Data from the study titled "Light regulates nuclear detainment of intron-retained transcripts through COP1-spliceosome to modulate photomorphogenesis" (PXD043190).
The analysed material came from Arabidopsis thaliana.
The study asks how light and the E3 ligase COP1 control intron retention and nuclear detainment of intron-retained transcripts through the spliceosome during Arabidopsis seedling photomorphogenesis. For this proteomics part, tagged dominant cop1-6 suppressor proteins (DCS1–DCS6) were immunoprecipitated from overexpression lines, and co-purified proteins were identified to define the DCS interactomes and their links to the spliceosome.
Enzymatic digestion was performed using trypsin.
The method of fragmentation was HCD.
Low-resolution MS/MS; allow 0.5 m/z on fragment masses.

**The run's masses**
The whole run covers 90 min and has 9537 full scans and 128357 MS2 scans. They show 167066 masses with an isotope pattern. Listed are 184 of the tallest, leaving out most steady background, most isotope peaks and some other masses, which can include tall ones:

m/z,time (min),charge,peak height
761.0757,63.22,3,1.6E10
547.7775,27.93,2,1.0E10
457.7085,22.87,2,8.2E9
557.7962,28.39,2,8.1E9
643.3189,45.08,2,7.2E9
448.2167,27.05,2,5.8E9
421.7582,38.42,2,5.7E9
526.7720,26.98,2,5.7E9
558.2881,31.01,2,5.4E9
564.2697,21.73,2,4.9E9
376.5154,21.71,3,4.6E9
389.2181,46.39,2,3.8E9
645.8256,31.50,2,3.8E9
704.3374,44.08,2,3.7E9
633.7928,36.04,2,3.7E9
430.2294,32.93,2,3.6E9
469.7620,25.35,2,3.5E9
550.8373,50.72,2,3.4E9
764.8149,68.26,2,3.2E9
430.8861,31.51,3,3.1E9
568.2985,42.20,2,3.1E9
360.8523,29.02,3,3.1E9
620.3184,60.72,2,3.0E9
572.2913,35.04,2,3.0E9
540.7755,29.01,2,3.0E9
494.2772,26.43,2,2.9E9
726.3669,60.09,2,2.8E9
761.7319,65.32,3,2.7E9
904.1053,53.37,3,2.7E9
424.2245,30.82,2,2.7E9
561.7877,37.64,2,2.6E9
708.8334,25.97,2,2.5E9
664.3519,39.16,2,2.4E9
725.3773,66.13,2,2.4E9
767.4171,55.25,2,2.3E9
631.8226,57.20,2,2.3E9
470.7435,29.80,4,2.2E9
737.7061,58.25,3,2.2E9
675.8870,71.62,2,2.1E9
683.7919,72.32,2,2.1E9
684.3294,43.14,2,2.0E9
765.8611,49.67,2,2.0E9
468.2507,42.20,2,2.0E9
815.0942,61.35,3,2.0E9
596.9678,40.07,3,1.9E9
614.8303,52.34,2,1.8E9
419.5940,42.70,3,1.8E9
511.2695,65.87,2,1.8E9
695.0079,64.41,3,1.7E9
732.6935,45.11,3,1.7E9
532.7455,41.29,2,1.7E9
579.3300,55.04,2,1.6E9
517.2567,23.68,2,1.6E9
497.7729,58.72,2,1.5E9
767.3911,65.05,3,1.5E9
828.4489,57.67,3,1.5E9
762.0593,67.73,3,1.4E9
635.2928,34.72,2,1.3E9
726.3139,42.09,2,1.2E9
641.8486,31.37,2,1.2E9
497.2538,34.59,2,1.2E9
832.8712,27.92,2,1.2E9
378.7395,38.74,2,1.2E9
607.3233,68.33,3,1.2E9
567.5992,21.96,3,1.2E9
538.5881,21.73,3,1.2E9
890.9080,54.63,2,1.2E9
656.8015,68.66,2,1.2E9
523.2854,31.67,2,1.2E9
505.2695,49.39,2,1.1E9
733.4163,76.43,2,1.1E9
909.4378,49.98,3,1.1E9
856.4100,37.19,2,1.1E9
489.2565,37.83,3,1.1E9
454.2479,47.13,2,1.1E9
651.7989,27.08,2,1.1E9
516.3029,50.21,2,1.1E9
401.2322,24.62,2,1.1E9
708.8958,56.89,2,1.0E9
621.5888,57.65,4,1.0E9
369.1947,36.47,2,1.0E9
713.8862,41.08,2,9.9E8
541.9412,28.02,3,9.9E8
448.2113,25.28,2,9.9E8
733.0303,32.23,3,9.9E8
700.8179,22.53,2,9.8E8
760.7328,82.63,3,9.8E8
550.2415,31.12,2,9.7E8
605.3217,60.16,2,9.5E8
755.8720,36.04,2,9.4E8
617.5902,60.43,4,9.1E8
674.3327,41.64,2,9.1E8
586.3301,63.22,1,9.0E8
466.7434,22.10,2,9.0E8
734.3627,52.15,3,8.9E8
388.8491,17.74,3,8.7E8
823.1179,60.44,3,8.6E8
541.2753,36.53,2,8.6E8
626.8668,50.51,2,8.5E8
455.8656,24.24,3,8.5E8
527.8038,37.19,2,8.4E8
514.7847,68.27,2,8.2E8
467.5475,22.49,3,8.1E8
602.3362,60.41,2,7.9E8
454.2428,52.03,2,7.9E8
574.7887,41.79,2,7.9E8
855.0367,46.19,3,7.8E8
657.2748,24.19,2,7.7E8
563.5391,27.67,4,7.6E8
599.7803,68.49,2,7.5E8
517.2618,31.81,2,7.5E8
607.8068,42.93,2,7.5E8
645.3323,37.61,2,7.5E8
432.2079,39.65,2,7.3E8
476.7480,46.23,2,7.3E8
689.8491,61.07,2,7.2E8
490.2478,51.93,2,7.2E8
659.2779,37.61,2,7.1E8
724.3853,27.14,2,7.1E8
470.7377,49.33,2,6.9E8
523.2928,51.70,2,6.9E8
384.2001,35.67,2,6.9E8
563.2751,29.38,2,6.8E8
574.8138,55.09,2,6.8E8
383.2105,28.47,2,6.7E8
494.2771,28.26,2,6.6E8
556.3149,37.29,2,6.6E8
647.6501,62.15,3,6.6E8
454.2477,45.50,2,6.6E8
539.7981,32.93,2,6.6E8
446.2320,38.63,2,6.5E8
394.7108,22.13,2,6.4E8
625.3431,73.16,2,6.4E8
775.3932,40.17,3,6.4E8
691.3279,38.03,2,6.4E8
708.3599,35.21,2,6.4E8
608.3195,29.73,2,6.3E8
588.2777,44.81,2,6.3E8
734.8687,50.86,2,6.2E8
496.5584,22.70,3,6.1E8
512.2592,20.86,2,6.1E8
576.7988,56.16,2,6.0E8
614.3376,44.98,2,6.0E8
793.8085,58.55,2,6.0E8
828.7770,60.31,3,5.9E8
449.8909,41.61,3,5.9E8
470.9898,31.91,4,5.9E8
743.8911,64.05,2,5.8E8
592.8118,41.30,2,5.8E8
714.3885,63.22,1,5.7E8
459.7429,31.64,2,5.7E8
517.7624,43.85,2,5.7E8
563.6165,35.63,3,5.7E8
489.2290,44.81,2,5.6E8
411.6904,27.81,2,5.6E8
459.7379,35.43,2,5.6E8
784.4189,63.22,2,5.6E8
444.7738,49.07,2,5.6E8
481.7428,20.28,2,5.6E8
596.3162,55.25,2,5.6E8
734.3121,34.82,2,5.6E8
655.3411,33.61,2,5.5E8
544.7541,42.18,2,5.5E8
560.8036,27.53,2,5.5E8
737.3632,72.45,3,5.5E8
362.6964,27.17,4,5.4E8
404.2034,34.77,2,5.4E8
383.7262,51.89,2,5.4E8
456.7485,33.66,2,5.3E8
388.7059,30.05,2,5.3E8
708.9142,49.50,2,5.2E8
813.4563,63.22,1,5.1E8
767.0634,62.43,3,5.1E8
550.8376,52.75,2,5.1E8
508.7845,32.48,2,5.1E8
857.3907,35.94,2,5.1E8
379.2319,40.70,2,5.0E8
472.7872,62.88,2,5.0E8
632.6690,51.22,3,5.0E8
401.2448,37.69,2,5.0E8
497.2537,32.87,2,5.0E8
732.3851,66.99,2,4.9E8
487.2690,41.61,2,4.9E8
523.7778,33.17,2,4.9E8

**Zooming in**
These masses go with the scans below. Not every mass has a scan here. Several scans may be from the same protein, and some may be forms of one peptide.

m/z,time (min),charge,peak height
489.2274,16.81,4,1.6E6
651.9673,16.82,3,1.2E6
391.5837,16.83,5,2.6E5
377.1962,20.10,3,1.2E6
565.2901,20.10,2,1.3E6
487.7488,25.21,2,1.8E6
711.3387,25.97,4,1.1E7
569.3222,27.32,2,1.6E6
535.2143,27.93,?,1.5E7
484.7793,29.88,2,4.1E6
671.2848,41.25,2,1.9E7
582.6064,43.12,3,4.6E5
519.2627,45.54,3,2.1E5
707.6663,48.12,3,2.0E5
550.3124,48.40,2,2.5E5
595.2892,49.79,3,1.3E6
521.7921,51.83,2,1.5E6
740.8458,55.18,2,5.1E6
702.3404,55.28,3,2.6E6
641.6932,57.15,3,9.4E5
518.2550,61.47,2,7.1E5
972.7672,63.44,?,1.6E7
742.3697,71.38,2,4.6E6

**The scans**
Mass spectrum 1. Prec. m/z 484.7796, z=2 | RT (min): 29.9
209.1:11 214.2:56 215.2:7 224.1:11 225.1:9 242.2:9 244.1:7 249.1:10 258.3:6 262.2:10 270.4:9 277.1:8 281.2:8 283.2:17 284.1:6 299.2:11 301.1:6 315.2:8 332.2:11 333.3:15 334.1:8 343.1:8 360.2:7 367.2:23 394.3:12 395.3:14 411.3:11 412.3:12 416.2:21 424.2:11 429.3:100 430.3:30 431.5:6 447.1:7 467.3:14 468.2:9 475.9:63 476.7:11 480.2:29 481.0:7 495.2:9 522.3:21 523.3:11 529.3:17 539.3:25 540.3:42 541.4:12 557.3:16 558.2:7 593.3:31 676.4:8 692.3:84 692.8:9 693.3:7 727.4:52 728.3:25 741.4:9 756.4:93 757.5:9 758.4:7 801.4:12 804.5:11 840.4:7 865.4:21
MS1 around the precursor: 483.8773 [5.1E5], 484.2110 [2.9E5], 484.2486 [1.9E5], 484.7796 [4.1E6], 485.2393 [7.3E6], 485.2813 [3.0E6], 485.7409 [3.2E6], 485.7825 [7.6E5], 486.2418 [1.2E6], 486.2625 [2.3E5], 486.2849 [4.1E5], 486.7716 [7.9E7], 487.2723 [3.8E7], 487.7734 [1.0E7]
Peptide call: QLGIQPGQK
Conf.: confident
From: Cycloartenol-C-24-methyltransferase (SMT1, Q9LM02)
Labelled peaks:
214.2  a2
224.1  b2-H2O
242.2  b2
258.3  y2-NH3
281.2  b3-H2O
299.2  b3
315.2  y3-NH3
332.2  y3
394.3  b4-H2O
395.3  b4-NH3
412.3  b4
429.3  y4
430.3  y4 isotope
475.9  precursor-H2O++
522.3  b5-H2O
540.3  b5
541.4  b5 isotope
557.3  y5
558.2  y5 isotope
676.4  b7-H2O
727.4  y7
728.3  y7 isotope
804.5  b8-H2O
840.4  y8

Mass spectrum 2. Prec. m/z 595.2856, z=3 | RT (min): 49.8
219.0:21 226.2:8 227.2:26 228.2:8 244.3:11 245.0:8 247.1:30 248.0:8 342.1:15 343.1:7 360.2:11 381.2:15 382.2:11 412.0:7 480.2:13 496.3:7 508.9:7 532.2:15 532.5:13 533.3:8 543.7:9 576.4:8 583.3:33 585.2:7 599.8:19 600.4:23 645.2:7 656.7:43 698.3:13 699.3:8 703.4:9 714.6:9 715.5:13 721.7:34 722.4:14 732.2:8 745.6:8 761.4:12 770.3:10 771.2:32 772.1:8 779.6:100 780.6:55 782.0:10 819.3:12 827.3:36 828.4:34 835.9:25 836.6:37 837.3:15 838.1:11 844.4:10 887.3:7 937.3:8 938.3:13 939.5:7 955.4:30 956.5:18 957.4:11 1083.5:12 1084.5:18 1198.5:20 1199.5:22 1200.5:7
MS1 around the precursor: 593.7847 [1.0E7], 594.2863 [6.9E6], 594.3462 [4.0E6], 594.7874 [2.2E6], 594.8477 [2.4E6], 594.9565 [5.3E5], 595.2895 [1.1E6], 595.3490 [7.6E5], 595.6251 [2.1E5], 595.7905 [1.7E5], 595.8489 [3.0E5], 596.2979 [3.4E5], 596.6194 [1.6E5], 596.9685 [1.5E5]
Peptide call: ILDMIDKQEDSDSFK
Conf.: confident
From: Cytochrome P450 71B2 (CYP71B2, O65788)
Labelled peaks:
227.2  b2
342.1  b3
381.2  y3
496.3  y4
543.7  b9++
583.3  y5
599.8  y10++
656.7  y11++
698.3  y6
699.3  y6 isotope
721.7  y12++
779.6  y13++
819.3  b14++
827.3  y7
835.9  y14++
937.3  y8-H2O
955.4  y8
956.5  y8 isotope
1083.5  y9
1198.5  y10

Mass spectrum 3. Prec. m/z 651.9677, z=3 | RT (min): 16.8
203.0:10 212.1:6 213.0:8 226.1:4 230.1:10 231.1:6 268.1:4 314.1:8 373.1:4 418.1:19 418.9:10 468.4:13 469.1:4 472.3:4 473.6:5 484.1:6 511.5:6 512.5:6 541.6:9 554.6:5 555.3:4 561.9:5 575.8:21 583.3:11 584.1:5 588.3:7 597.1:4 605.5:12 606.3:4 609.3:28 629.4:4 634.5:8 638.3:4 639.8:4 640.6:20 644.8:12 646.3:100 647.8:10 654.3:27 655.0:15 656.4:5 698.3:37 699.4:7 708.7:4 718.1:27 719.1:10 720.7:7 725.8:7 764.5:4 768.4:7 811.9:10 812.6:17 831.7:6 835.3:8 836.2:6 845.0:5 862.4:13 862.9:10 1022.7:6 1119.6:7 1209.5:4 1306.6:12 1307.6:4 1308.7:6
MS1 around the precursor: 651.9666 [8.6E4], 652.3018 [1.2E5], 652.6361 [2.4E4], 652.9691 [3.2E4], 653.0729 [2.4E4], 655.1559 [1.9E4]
Peptide call: ETTSTKPSTGEHDDGHVR
Conf.: confident
From: AT5G66420 protein (At5g66420, Q9FJZ7)
Labelled peaks:
203.0  a2
213.0  b2-H2O
314.1  b3-H2O
418.1  y7++
468.4  y4
511.5  y9++
541.6  y15+++
561.9  y10++
583.3  y5
584.1  y5 isotope
605.5  y11++
609.3  y17+++
644.8  y12-H2O++
646.3  precursor-H2O+++
654.3  y12++
698.3  y6
699.4  y6 isotope
718.1  y13++
768.4  y14++
811.9  y15++
835.3  y7
862.4  y16++
1119.6  b11
1209.5  y11
1306.6  y12
1307.6  y12 isotope

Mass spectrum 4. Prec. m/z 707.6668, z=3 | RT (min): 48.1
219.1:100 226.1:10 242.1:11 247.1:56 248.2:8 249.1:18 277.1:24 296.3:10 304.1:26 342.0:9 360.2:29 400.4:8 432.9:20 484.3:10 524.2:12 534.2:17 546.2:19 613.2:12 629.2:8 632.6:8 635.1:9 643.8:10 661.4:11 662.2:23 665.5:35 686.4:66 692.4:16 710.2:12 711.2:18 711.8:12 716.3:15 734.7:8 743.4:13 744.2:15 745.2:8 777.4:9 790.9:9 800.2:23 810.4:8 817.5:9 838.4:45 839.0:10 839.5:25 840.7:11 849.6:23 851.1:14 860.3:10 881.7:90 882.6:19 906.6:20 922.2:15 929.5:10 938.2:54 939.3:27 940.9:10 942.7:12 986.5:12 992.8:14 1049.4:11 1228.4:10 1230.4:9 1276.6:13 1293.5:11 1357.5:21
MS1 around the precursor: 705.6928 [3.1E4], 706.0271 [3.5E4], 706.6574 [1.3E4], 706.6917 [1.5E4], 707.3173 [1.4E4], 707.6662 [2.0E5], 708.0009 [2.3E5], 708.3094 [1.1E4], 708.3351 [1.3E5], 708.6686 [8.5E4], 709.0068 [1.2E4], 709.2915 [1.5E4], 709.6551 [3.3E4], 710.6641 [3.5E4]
Peptide call: M(+15.99)VLYLKEDQM(+15.99)EYIEER
Conf.: tentative
Competing matches: M(+15.99)VLYLKEDQM(+15.99)EYLEER (tentative)
Leucine and isoleucine cannot be told apart here.
From: Heat shock protein 90-3 (HSP90-3, P51818)
Labelled peaks (best match):
219.1  a2
247.1  b2
304.1  y2
360.2  b3
546.2  y4
743.4  y11++
790.9  y12-H2O++
800.2  y12++
838.4  y6
881.7  y13++
938.2  y14++
1228.4  y9
1357.5  y10

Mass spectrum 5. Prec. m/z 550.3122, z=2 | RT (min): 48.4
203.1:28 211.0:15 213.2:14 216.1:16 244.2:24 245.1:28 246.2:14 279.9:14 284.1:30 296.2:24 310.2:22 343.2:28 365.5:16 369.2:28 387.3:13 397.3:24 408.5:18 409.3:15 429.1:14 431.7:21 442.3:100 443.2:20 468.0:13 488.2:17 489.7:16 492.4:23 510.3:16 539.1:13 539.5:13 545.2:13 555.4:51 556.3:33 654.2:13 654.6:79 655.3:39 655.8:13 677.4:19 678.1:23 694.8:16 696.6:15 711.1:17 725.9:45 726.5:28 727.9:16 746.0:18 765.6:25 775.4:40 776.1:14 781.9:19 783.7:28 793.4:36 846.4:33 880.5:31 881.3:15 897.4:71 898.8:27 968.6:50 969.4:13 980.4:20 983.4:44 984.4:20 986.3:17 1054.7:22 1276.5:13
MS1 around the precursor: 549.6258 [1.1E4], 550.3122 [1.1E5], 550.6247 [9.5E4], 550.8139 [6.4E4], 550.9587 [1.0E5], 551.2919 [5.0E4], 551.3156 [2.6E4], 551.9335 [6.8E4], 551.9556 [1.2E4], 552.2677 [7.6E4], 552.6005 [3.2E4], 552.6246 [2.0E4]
Peptide call: MANEVLPVVK
Conf.: confident
From: AT5G66420 protein (At5g66420, Q9FJZ7)
Labelled peaks:
203.1  b2
246.2  y2
442.3  y4
443.2  y4 isotope
545.2  b5
555.4  y5
654.6  y6
783.7  y7
897.4  y8
968.6  y9

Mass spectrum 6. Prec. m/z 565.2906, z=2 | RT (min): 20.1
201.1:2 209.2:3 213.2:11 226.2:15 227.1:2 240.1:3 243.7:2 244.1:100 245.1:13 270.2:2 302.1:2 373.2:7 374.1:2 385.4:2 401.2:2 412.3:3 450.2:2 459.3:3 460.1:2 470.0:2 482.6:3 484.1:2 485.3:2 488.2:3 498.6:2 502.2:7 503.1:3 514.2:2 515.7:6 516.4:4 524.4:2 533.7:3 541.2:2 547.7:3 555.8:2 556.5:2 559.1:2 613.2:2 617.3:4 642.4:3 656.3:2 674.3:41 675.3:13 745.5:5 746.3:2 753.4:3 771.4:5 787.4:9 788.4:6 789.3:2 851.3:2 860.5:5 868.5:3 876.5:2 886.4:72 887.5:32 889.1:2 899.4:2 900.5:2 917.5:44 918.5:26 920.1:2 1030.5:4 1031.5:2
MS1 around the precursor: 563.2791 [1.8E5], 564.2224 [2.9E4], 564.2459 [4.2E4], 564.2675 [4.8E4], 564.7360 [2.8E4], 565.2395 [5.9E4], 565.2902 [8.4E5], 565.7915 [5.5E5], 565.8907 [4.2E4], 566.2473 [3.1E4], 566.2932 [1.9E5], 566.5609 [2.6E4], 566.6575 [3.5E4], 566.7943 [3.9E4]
Peptide call: VIGDEKEDPK
Conf.: confident
From: DNA-directed RNA polymerase subunit beta' (rpoC1, P56763)
Labelled peaks:
213.2  b2
226.2  y2-H2O
244.1  y2
373.2  y6++
459.3  y8++
488.2  y4
642.4  b6
745.5  y6
746.3  y6 isotope
753.4  b7-H2O
771.4  b7
860.5  y7
868.5  b8-H2O
886.4  b8
887.5  b8 isotope
917.5  y8
918.5  y8 isotope
1030.5  y9
1031.5  y9 isotope

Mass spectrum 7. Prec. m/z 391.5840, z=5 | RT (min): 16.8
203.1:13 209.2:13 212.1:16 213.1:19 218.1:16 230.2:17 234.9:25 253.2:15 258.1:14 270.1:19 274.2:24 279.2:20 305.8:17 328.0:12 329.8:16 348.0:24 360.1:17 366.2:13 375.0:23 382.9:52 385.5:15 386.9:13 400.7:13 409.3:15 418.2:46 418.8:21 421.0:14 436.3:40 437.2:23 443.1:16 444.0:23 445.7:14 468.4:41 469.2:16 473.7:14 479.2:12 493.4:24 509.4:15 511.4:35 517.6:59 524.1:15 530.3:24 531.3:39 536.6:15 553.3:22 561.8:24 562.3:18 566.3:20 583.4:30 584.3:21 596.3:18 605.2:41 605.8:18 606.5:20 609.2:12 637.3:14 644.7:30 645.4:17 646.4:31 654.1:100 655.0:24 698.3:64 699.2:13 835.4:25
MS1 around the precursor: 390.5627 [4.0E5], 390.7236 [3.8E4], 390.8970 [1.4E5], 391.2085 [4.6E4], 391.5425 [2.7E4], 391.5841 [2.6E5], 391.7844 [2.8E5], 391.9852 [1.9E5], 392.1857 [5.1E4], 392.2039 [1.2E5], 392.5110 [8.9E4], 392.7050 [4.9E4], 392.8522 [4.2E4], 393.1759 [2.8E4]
The same neutral mass as scan 3, at another charge and at about the same time. Recurring here: scan 3's y5, y6, y7, y7++, y9++, y10++, y11++ and y12++.
Peptide call: ETTSTKPSTGEHDDGHVR
Conf.: confident
From: AT5G66420 protein (At5g66420, Q9FJZ7)
Labelled peaks:
203.1  a2
213.1  b2-H2O
274.2  y2
418.2  y7++
436.3  y12+++
468.4  y4
469.2  y4 isotope
511.4  y9++
561.8  y10++
566.3  y5-NH3
583.4  y5
605.2  y11++
654.1  y12++
698.3  y6
699.2  y6 isotope
835.4  y7

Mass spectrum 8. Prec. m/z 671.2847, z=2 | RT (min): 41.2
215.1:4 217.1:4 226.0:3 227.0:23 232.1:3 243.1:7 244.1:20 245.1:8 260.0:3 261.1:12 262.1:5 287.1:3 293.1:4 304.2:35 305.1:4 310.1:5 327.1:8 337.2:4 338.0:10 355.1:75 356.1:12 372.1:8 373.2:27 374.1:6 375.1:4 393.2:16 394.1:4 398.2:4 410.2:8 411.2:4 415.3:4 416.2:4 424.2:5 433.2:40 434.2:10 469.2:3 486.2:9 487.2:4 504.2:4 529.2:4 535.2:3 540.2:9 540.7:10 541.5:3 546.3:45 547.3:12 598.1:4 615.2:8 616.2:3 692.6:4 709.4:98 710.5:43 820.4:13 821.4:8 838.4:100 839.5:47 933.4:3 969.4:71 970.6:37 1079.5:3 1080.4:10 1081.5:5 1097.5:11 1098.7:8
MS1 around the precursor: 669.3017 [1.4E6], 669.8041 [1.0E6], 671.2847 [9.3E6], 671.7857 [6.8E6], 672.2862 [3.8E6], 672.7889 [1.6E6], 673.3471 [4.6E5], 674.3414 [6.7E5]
Peptide call: EDQMEYIEER
Conf.: tentative
Competing matches: EDQMEYLEER (tentative)
Leucine and isoleucine cannot be told apart here.
From: Heat shock protein 90-3 (HSP90-3, P51818) (or a close relative)
Labelled peaks (best match):
217.1  a2
227.0  b2-H2O
245.1  b2
287.1  y2-NH3
304.2  y2
355.1  b3-H2O or y5++
373.2  b3
374.1  b3 isotope
415.3  y3-H2O
416.2  y3-NH3
433.2  y3
434.2  y3 isotope
486.2  b4-H2O
504.2  b4
529.2  y4-NH3
546.3  y4
547.3  y4 isotope
615.2  b5-H2O
709.4  y5
710.5  y5 isotope
820.4  y6-H2O
838.4  y6
839.5  y6 isotope
969.4  y7
970.6  y7 isotope
1079.5  y8-H2O
1080.4  y8-NH3
1081.5  y8-NH3 isotope
1097.5  y8

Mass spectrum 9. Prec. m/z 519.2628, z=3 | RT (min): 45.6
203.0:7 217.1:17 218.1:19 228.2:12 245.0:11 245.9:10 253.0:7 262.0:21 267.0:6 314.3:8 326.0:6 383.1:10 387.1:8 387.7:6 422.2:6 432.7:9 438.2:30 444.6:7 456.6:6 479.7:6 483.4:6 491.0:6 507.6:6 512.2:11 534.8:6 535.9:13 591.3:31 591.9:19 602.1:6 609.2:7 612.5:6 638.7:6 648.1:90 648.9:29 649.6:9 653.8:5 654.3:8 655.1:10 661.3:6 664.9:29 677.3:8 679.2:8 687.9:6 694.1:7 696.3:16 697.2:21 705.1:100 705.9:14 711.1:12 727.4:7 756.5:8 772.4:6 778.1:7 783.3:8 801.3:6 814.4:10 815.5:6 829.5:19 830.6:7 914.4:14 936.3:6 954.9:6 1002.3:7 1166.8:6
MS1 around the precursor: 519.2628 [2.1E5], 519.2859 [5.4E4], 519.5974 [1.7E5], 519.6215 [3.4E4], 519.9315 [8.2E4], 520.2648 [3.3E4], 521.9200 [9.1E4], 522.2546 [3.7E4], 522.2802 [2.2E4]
Peptide call: FNLLREESEGYAK
Conf.: confident
From: THO complex subunit 2 (THO2, F4IAT2)
Labelled peaks:
218.1  y2
245.0  b2-NH3 or b4++
262.0  b2
383.1  y7-H2O++
387.1  b6++
438.2  y4
456.6  y8++
534.8  y9++
591.3  y10++
648.1  y11++
654.3  y6
705.1  y12++
783.3  y7

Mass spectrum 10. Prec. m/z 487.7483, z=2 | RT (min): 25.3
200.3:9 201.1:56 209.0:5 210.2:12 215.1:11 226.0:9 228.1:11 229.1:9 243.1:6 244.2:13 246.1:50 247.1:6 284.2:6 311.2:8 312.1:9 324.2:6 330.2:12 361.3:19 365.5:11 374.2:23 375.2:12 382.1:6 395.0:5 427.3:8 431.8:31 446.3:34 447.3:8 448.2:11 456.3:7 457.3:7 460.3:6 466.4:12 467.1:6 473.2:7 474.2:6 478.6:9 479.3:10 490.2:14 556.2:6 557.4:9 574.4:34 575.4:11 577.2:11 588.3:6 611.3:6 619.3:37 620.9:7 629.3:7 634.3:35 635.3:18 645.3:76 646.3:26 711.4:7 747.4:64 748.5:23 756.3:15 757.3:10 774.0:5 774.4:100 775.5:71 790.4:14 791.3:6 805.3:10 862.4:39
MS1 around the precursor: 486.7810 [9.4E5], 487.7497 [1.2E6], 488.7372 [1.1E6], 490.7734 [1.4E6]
Peptide call: SLEAQAEAR
Conf.: confident
From: DNA-directed RNA polymerase subunit beta' (rpoC1, P56763)
Labelled peaks:
201.1  b2
228.1  y2-H2O
246.1  y2
312.1  b3-H2O
330.2  b3
375.2  y3
446.3  y4
447.3  y4 isotope
478.6  precursor-H2O++
556.2  y5-H2O
574.4  y5
575.4  y5 isotope
645.3  y6
646.3  y6 isotope
711.4  b7-H2O
774.4  y7

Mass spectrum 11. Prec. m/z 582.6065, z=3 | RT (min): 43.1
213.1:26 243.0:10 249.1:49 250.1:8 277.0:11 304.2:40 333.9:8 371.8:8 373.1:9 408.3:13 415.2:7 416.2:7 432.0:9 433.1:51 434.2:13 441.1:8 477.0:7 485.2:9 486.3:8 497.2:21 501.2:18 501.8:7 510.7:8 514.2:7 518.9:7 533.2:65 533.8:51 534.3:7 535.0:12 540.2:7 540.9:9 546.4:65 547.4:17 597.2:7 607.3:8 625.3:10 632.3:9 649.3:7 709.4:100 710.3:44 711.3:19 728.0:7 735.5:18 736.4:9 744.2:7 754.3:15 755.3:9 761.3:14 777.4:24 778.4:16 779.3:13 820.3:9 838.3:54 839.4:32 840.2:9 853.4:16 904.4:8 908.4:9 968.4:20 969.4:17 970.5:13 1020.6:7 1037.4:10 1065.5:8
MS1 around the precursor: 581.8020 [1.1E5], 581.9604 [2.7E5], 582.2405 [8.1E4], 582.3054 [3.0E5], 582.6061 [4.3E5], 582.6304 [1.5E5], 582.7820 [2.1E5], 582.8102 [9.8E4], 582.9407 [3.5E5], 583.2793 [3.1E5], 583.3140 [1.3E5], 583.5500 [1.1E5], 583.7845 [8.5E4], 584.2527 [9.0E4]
Peptide call: YLKEDQMEYIEER
Conf.: tentative
Competing matches: YLKEDQMEYLEER (tentative)
Leucine and isoleucine cannot be told apart here.
From: Heat shock protein 90-3 (HSP90-3, P51818) (or a close relative)
Labelled peaks (best match):
249.1  a2
277.0  b2
304.2  y2
415.2  y3-H2O
433.1  y3
434.2  y3 isotope
485.2  y7++
540.2  y8-H2O++
546.4  y4
547.4  y4 isotope
632.3  b5-NH3
649.3  b5
709.4  y5
710.3  y5 isotope
735.5  y11++
777.4  b6
820.3  y6-H2O
838.3  y6
839.4  y6 isotope
908.4  b7
1037.4  b8

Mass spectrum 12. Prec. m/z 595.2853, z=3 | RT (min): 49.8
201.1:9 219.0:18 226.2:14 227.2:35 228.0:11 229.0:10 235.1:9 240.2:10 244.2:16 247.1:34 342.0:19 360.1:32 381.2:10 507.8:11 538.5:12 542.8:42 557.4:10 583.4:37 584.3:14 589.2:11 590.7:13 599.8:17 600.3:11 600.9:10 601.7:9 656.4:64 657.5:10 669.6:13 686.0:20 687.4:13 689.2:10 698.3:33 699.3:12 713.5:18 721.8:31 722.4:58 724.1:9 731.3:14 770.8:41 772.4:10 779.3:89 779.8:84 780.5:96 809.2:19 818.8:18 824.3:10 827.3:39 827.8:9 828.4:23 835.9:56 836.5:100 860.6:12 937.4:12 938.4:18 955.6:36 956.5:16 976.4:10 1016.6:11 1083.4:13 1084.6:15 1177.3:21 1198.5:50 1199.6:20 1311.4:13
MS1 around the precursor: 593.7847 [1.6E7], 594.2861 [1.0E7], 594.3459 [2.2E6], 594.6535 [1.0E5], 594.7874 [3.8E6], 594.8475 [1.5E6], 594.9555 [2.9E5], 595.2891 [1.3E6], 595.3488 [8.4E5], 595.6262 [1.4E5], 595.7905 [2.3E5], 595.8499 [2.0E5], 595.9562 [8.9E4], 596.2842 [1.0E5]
Same precursor as scan 2 and at about the same time. The peaks in common include that scan's y8, y9, y10, y10++, y11++, y12++, y13++ and y14++.
Peptide call: ILDMIDKQEDSDSFK
Conf.: confident
From: Cytochrome P450 71B2 (CYP71B2, O65788)
Labelled peaks:
227.2  b2
381.2  y3
583.4  y5
584.3  y5 isotope
599.8  y10++
656.4  y11++
698.3  y6
699.3  y6 isotope
721.8  y12++
779.3  y13++
827.3  y7
835.9  y14++
937.4  y8-H2O
955.6  y8
956.5  y8 isotope
1083.4  y9
1198.5  y10
1199.6  y10 isotope

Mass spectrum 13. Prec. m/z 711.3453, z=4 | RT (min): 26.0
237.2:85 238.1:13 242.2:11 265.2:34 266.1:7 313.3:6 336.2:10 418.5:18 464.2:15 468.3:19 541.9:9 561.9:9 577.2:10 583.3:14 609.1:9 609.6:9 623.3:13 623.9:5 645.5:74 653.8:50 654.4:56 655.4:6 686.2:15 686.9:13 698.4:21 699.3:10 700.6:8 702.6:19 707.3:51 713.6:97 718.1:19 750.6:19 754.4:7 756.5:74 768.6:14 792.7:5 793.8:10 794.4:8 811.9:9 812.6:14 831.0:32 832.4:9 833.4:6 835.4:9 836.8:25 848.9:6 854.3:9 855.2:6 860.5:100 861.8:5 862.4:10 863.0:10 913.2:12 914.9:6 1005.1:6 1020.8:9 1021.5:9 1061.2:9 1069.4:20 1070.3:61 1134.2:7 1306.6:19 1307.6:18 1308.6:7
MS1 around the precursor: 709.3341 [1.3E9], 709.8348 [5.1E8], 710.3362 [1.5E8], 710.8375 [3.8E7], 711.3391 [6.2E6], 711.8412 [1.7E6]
Compared with scan 7, this peptide measures about 888.47 Da heavier. The peaks in common include that scan's y4, y5, y6, y7, y7++, y10++ and y12++.
Peptide call: TYAQIKPSETTSTKPSTGEHDDGHVR
Conf.: confident
From: AT5G66420 protein (At5g66420, Q9FJZ7)
Labelled peaks:
237.2  a2
265.2  b2
336.2  b3
418.5  y7++
464.2  b4
468.3  y4
541.9  y15+++
561.9  y10++
577.2  b5
583.3  y5
609.1  y17+++
653.8  y12++
654.4  b12++
698.4  y6
699.3  y6 isotope
713.6  y20+++
718.1  y13++
754.4  b21+++
756.5  y21+++
768.6  y14++
792.7  b22+++
793.8  y22+++
811.9  y15++
835.4  y7
836.8  y23+++
860.5  y24+++ or b16++
862.4  y16++
913.2  y17++
1020.8  y19++
1021.5  y9
1069.4  y20++
1306.6  y12
1307.6  y12 isotope

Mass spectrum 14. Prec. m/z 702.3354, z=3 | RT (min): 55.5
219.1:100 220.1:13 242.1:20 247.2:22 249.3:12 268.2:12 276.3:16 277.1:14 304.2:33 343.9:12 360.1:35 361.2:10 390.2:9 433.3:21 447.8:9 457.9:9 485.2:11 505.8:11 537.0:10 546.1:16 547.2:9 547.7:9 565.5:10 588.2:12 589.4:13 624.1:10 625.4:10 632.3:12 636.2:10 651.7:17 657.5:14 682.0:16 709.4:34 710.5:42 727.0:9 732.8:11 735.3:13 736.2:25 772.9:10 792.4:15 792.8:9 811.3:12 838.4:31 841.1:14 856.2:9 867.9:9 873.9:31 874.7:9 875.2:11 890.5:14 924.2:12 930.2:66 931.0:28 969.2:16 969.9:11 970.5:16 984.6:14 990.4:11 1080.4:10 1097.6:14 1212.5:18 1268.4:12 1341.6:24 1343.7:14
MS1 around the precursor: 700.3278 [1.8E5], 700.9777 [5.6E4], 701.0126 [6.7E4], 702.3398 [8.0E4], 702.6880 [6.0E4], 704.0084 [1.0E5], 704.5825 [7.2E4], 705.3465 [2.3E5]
Peptide call: M(+15.99)VLYLKEDQMEYIEER
Conf.: tentative
Competing matches: M(+15.99)VLYLKEDQMEYLEER (tentative)
Leucine and isoleucine cannot be told apart here.
From: Heat shock protein 90-3 (HSP90-3, P51818)
Labelled peaks (best match):
219.1  a2
247.2  b2
304.2  y2
360.1  b3
361.2  b3 isotope
433.3  y3
625.4  b10-H2O++
709.4  y5
735.3  y11++
838.4  y6
873.9  y13++
930.2  y14++
1097.6  y8
1212.5  y9
1341.6  y10

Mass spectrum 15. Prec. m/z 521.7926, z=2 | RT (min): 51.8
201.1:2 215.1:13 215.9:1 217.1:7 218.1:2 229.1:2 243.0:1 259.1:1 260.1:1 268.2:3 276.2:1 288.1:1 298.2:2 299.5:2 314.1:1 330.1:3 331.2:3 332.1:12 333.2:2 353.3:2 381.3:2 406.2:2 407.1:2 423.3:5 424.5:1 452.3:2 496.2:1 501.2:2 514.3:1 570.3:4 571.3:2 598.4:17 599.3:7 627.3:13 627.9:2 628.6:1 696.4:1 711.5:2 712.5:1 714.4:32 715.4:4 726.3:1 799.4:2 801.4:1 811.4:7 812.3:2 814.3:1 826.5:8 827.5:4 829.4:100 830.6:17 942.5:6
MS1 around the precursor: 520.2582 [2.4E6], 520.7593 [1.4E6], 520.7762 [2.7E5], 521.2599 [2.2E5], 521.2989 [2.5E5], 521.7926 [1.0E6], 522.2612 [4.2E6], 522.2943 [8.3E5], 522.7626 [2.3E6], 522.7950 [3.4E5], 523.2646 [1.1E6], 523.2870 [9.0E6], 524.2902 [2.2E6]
Peptide call: SEDLPGILAK
Conf.: confident
From: Glycine--tRNA ligase, chloroplastic/mitochondrial 2 (EDD1, Q8L785)
Labelled peaks:
217.1  b2
331.2  y3
332.1  b3
598.4  y6
599.3  b6
711.5  y7
712.5  y7 isotope
826.5  y8
827.5  y8 isotope

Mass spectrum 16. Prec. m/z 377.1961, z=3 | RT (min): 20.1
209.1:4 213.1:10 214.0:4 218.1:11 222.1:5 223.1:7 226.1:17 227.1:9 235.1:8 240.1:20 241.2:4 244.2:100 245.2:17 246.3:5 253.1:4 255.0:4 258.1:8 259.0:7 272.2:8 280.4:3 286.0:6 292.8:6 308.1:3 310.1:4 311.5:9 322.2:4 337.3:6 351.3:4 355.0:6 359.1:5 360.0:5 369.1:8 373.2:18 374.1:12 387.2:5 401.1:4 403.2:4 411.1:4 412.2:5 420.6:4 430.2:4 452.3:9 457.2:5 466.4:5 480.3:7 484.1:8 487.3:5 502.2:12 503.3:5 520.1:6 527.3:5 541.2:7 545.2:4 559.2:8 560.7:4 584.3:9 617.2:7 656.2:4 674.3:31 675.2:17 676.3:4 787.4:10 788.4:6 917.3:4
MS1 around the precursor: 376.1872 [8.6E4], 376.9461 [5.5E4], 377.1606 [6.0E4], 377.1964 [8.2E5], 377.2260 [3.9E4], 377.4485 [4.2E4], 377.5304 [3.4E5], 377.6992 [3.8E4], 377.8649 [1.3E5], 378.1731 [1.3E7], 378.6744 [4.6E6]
Same neutral mass as scan 6, at another charge and at about the same time. Recurring here: that scan's b2, y2, y6++ and y8.
Peptide call: VIGDEKEDPK
Conf.: confident
From: DNA-directed RNA polymerase subunit beta' (rpoC1, P56763)
Labelled peaks:
213.1  b2
226.1  y2-H2O
244.2  y2
359.1  y3
373.2  y6++
917.3  y8

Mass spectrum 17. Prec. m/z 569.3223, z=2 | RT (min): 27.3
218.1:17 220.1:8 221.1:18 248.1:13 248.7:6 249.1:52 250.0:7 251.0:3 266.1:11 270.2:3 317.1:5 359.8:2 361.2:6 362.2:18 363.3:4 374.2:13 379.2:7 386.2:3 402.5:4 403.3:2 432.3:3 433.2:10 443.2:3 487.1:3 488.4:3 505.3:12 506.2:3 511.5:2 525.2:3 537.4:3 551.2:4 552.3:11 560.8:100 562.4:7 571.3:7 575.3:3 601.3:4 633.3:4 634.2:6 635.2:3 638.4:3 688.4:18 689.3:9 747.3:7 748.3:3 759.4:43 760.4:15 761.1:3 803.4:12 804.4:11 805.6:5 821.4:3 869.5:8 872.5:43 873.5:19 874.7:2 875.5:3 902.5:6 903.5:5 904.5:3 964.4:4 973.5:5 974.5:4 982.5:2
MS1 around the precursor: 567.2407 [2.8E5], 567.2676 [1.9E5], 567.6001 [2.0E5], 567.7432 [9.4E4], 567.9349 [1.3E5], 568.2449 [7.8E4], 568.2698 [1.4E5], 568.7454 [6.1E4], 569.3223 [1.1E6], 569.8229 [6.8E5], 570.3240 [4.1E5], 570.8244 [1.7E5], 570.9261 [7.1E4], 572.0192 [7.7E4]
Peptide call: QHLASNIGVAK
Conf.: confident
From: DNA-directed RNA polymerase subunit beta' (rpoC1, P56763)
Labelled peaks:
218.1  y2
248.1  b2-H2O
249.1  b2-NH3
266.1  b2
361.2  b3-H2O
362.2  b3-NH3
363.3  b3-NH3 isotope
374.2  y4
379.2  b3
432.3  b4-H2O
433.2  b4-NH3
505.3  y10++
537.4  b5
560.8  precursor-H2O++
601.3  y6
633.3  b6-H2O
634.2  b6-NH3
635.2  b6-NH3 isotope
688.4  y7
689.3  y7 isotope
747.3  b7-NH3
748.3  b7-NH3 isotope
759.4  y8
760.4  y8 isotope
803.4  b8-H2O
821.4  b8
872.5  y9
873.5  y9 isotope
902.5  b9-H2O
973.5  b10-H2O

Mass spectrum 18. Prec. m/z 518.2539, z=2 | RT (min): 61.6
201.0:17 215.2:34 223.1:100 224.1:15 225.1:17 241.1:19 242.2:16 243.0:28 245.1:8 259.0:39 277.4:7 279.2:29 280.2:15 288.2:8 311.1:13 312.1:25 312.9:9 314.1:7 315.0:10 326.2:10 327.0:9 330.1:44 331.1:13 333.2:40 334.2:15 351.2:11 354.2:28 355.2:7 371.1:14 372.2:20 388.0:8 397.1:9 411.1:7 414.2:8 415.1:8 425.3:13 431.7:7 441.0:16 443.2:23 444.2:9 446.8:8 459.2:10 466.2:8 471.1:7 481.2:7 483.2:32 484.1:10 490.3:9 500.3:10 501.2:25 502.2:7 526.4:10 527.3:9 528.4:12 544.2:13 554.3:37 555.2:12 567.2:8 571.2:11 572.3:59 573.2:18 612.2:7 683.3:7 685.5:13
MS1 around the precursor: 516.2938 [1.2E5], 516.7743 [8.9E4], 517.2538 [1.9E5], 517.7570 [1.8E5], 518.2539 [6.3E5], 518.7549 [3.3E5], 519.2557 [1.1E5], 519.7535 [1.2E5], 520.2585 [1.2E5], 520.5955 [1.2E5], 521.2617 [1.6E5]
Peptide call: EIEEAIQGF
Conf.: confident
From: DNA-directed RNA polymerase subunit beta' (rpoC1, P56763)
Labelled peaks:
215.2  a2
223.1  y2
225.1  b2-H2O
243.0  b2
333.2  y3-H2O
351.2  y3
354.2  b3-H2O
372.2  b3
483.2  b4-H2O
484.1  b4-H2O isotope
501.2  b4
502.2  b4 isotope
554.3  b5-H2O
555.2  b5-H2O isotope
572.3  b5
573.2  b5 isotope

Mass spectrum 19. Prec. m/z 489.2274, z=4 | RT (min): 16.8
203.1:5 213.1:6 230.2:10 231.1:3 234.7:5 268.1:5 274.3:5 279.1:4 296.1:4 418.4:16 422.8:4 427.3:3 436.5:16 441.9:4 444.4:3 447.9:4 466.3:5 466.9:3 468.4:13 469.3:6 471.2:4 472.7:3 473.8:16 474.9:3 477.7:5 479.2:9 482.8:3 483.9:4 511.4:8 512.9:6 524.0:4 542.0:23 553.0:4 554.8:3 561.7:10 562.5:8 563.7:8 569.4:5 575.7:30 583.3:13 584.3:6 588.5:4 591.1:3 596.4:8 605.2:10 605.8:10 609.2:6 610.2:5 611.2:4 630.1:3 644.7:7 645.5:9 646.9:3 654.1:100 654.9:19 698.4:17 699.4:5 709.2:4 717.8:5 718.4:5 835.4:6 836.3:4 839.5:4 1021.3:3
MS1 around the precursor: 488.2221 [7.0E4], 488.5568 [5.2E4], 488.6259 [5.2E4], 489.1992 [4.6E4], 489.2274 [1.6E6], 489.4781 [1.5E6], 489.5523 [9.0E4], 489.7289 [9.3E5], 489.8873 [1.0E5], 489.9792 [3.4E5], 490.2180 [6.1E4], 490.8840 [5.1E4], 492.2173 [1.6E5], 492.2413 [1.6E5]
The same neutral mass as scan 3, at another charge and at about the same time. Shared peaks include scan 3's y6, y7, y7++, y9++, y10++, y11++, y12++ and y15+++.
Peptide call: ETTSTKPSTGEHDDGHVR
Conf.: confident
From: AT5G66420 protein (At5g66420, Q9FJZ7)
Labelled peaks:
203.1  a2
213.1  b2-H2O
274.3  y2
418.4  y7++
436.5  y12+++
468.4  y4
479.2  y13+++
511.4  y9++
542.0  y15+++
561.7  y10++
575.7  y16+++
583.3  y5
584.3  y5 isotope
596.4  y11-H2O++
605.8  y11++
654.1  y12++
698.4  y6
699.4  y6 isotope
835.4  y7
836.3  y7 isotope

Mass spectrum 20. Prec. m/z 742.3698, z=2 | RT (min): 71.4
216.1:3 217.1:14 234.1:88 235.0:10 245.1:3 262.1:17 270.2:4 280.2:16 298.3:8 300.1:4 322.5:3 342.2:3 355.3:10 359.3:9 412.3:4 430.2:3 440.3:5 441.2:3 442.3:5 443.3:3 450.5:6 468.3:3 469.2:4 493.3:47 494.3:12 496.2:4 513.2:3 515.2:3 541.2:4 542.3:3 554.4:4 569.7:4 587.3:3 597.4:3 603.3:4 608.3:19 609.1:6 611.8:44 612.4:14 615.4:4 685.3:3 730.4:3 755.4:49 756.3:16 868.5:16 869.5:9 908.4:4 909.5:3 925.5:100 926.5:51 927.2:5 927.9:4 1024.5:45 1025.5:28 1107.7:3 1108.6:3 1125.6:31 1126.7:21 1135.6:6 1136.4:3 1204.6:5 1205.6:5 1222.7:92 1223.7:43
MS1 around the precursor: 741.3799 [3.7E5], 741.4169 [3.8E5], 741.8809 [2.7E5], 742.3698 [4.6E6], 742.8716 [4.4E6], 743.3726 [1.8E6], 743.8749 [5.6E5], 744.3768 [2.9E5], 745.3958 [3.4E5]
Peptide call: NFPTVGLFDGNFR
Conf.: confident
From: AT5G66420 protein (At5g66420, Q9FJZ7)
Labelled peaks:
234.1  a2
245.1  b2-NH3
262.1  b2
342.2  b3-NH3
359.3  b3
442.3  b4-H2O
493.3  y4
494.3  y4 isotope
541.2  b5-H2O
608.3  y5
609.1  y5 isotope
611.8  y11++
755.4  y6
756.3  y6 isotope
868.5  y7
869.5  y7 isotope
908.4  y8-NH3
909.5  y8-NH3 isotope
925.5  y8
926.5  y8 isotope
1024.5  y9
1025.5  y9 isotope
1125.6  y10
1126.7  y10 isotope
1204.6  y11-H2O
1222.7  y11
1223.7  y11 isotope

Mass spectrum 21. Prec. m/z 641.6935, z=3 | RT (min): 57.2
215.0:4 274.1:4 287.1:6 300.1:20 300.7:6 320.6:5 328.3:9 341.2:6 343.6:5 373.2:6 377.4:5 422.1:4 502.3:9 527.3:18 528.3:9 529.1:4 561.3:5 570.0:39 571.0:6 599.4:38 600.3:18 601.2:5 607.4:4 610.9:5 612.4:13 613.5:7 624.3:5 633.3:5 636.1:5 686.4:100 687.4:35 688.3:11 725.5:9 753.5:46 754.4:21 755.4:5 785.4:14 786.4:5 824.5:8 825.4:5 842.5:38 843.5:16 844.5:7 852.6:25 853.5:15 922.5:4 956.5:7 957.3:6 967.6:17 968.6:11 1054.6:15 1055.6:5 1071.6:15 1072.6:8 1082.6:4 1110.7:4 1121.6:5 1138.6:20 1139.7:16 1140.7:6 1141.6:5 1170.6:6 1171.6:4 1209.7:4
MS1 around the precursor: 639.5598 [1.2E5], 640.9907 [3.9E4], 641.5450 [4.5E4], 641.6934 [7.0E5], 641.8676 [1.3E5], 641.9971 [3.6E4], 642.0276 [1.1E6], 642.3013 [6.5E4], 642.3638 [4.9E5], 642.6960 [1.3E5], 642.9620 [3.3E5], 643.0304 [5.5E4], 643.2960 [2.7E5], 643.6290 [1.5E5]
Peptide call: RLEQLLVDNGVSPEVVR
Conf.: confident
From: Glycine--tRNA ligase, chloroplastic/mitochondrial 2 (EDD1, Q8L785)
Labelled peaks:
274.1  y2
300.1  y5++
373.2  y3
377.4  b6++
502.3  y4
527.3  b4
570.0  b10++
599.4  y5
600.3  y5 isotope
612.4  a5
633.3  y12-H2O++
686.4  y6
687.4  y6 isotope
725.5  a6
753.5  b6
754.4  b6 isotope
785.4  y7
786.4  y7 isotope
824.5  y8-H2O or a7
842.5  y8
843.5  y8 isotope
852.6  b7
853.5  b7 isotope
956.5  y9
967.6  b8
968.6  b8 isotope
1071.6  y10
1072.6  y10 isotope
1138.6  b10
1139.7  b10 isotope
1170.6  y11
1171.6  y11 isotope

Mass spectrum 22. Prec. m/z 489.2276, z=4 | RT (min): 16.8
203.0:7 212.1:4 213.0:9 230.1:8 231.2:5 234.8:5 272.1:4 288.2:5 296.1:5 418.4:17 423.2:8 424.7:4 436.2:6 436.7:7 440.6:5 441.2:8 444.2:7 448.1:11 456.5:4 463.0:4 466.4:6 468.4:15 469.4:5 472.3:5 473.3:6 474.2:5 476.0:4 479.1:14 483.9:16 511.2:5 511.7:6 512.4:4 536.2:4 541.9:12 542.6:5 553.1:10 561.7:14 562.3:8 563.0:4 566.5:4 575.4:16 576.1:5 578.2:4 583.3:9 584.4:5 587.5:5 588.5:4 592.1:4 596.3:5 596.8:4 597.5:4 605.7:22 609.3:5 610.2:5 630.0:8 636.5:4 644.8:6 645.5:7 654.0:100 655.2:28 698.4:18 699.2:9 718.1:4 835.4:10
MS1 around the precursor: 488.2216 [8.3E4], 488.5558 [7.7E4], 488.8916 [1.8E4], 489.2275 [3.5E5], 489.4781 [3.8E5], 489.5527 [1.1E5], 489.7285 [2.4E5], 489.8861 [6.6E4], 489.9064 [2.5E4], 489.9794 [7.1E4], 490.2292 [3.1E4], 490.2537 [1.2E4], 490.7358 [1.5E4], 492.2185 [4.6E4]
The same neutral mass as scan 3, in a different charge state and at about the same time. Shared peaks include scan 3's y5, y6, y7, y7++, y10++, y11++, y12++ and y15+++.
Peptide call: ETTSTKPSTGEHDDGHVR
Conf.: confident
From: AT5G66420 protein (At5g66420, Q9FJZ7)
Labelled peaks:
213.0  b2-H2O
418.4  y7++
468.4  y4
469.4  y4 isotope
479.1  y13+++
541.9  y15+++
561.7  y10++
575.4  y16+++
583.3  y5
605.7  y11++
654.0  y12++
698.4  y6
699.2  y6 isotope
835.4  y7

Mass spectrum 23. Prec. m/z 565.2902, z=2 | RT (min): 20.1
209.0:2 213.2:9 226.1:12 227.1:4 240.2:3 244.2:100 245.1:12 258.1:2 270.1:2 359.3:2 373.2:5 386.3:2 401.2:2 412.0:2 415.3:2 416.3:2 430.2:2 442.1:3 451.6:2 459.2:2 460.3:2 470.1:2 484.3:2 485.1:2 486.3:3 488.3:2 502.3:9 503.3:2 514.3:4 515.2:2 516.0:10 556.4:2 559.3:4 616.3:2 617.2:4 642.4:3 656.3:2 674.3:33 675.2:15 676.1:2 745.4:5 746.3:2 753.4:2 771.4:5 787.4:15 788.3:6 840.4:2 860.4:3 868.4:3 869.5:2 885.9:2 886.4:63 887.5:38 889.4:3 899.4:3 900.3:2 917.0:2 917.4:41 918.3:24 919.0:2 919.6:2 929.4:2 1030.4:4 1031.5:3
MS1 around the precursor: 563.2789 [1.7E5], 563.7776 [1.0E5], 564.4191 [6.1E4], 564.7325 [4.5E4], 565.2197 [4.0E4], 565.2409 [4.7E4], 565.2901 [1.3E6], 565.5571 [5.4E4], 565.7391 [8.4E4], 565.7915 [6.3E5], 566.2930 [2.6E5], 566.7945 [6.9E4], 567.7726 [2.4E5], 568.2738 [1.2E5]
The same neutral mass as scan 16, in a different charge state and at about the same time. Recurring here: scan 16's b2, y2, y6++ and y8.
Peptide call: VIGDEKEDPK
Conf.: confident
From: DNA-directed RNA polymerase subunit beta' (rpoC1, P56763)
Labelled peaks:
213.2  b2
226.1  y2-H2O
244.2  y2
270.1  b3
373.2  y6++
486.3  a5
488.3  y4
514.3  b5
516.0  y9++
642.4  b6
745.4  y6
746.3  y6 isotope
753.4  b7-H2O
771.4  b7
860.4  y7
868.4  b8-H2O
869.5  b8-H2O isotope
886.4  b8
887.5  b8 isotope
899.4  y8-H2O
900.3  y8-H2O isotope
917.4  y8
918.3  y8 isotope
1030.4  y9
1031.5  y9 isotope

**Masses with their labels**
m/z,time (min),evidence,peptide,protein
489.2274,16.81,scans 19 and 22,ETTSTKPSTGEHDDGHVR,AT5G66420 protein (Q9FJZ7)
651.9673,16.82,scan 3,ETTSTKPSTGEHDDGHVR,AT5G66420 protein (Q9FJZ7)
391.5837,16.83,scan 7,ETTSTKPSTGEHDDGHVR,AT5G66420 protein (Q9FJZ7)
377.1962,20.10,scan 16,VIGDEKEDPK,rpoC1
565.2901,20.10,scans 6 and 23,VIGDEKEDPK,rpoC1
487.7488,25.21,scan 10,SLEAQAEAR,rpoC1
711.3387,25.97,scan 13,TYAQIKPSETTSTKPSTGEHDDGHVR,AT5G66420 protein (Q9FJZ7)
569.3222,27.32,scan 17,QHLASNIGVAK,rpoC1
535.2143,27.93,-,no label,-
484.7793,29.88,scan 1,QLGIQPGQK,SMT1
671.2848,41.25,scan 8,EDQMEYIEER (I or L uncertain),HSP90-3 (or a close relative)
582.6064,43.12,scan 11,YLKEDQMEYIEER (I or L uncertain),HSP90-3 (or a close relative)
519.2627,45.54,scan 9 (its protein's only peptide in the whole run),FNLLREESEGYAK,THO2 (rests on one peptide)
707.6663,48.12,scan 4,M(+15.99)VLYLKEDQM(+15.99)EYIEER (I or L uncertain),HSP90-3
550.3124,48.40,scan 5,MANEVLPVVK,AT5G66420 protein (Q9FJZ7)
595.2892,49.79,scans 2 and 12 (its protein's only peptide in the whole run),ILDMIDKQEDSDSFK,CYP71B2 (rests on one peptide)
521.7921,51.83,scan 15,SEDLPGILAK,EDD1
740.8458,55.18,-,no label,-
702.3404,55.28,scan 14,M(+15.99)VLYLKEDQMEYIEER (I or L uncertain),HSP90-3
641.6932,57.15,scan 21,RLEQLLVDNGVSPEVVR,EDD1
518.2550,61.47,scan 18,EIEEAIQGF,rpoC1
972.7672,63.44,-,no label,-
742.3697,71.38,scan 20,NFPTVGLFDGNFR,AT5G66420 protein (Q9FJZ7)

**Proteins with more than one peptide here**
- Scans 3, 5, 7, 13, 19, 20 and 22: 4 peptides of AT5G66420 protein (At5g66420, Q9FJZ7). These scans cover residues 433-458, 553-562 and 596-608 of its 754 residues.
- Scans 4, 8, 11 and 14: 3 peptides of Heat shock protein 90-3 (HSP90-3, P51818). These scans cover residues 174-189 of its 699 residues. 2 of the peptides could also come from a close relative.
- Scans 6, 10, 16, 17, 18 and 23: 4 peptides of DNA-directed RNA polymerase subunit beta' (rpoC1, P56763). These scans cover residues 76-85, 417-427, 502-510 and 664-672 of its 680 residues.
- Scans 15 and 21: 2 peptides of Glycine--tRNA ligase, chloroplastic/mitochondrial 2 (EDD1, Q8L785). These scans cover residues 512-521 and 910-926 of its 1067 residues.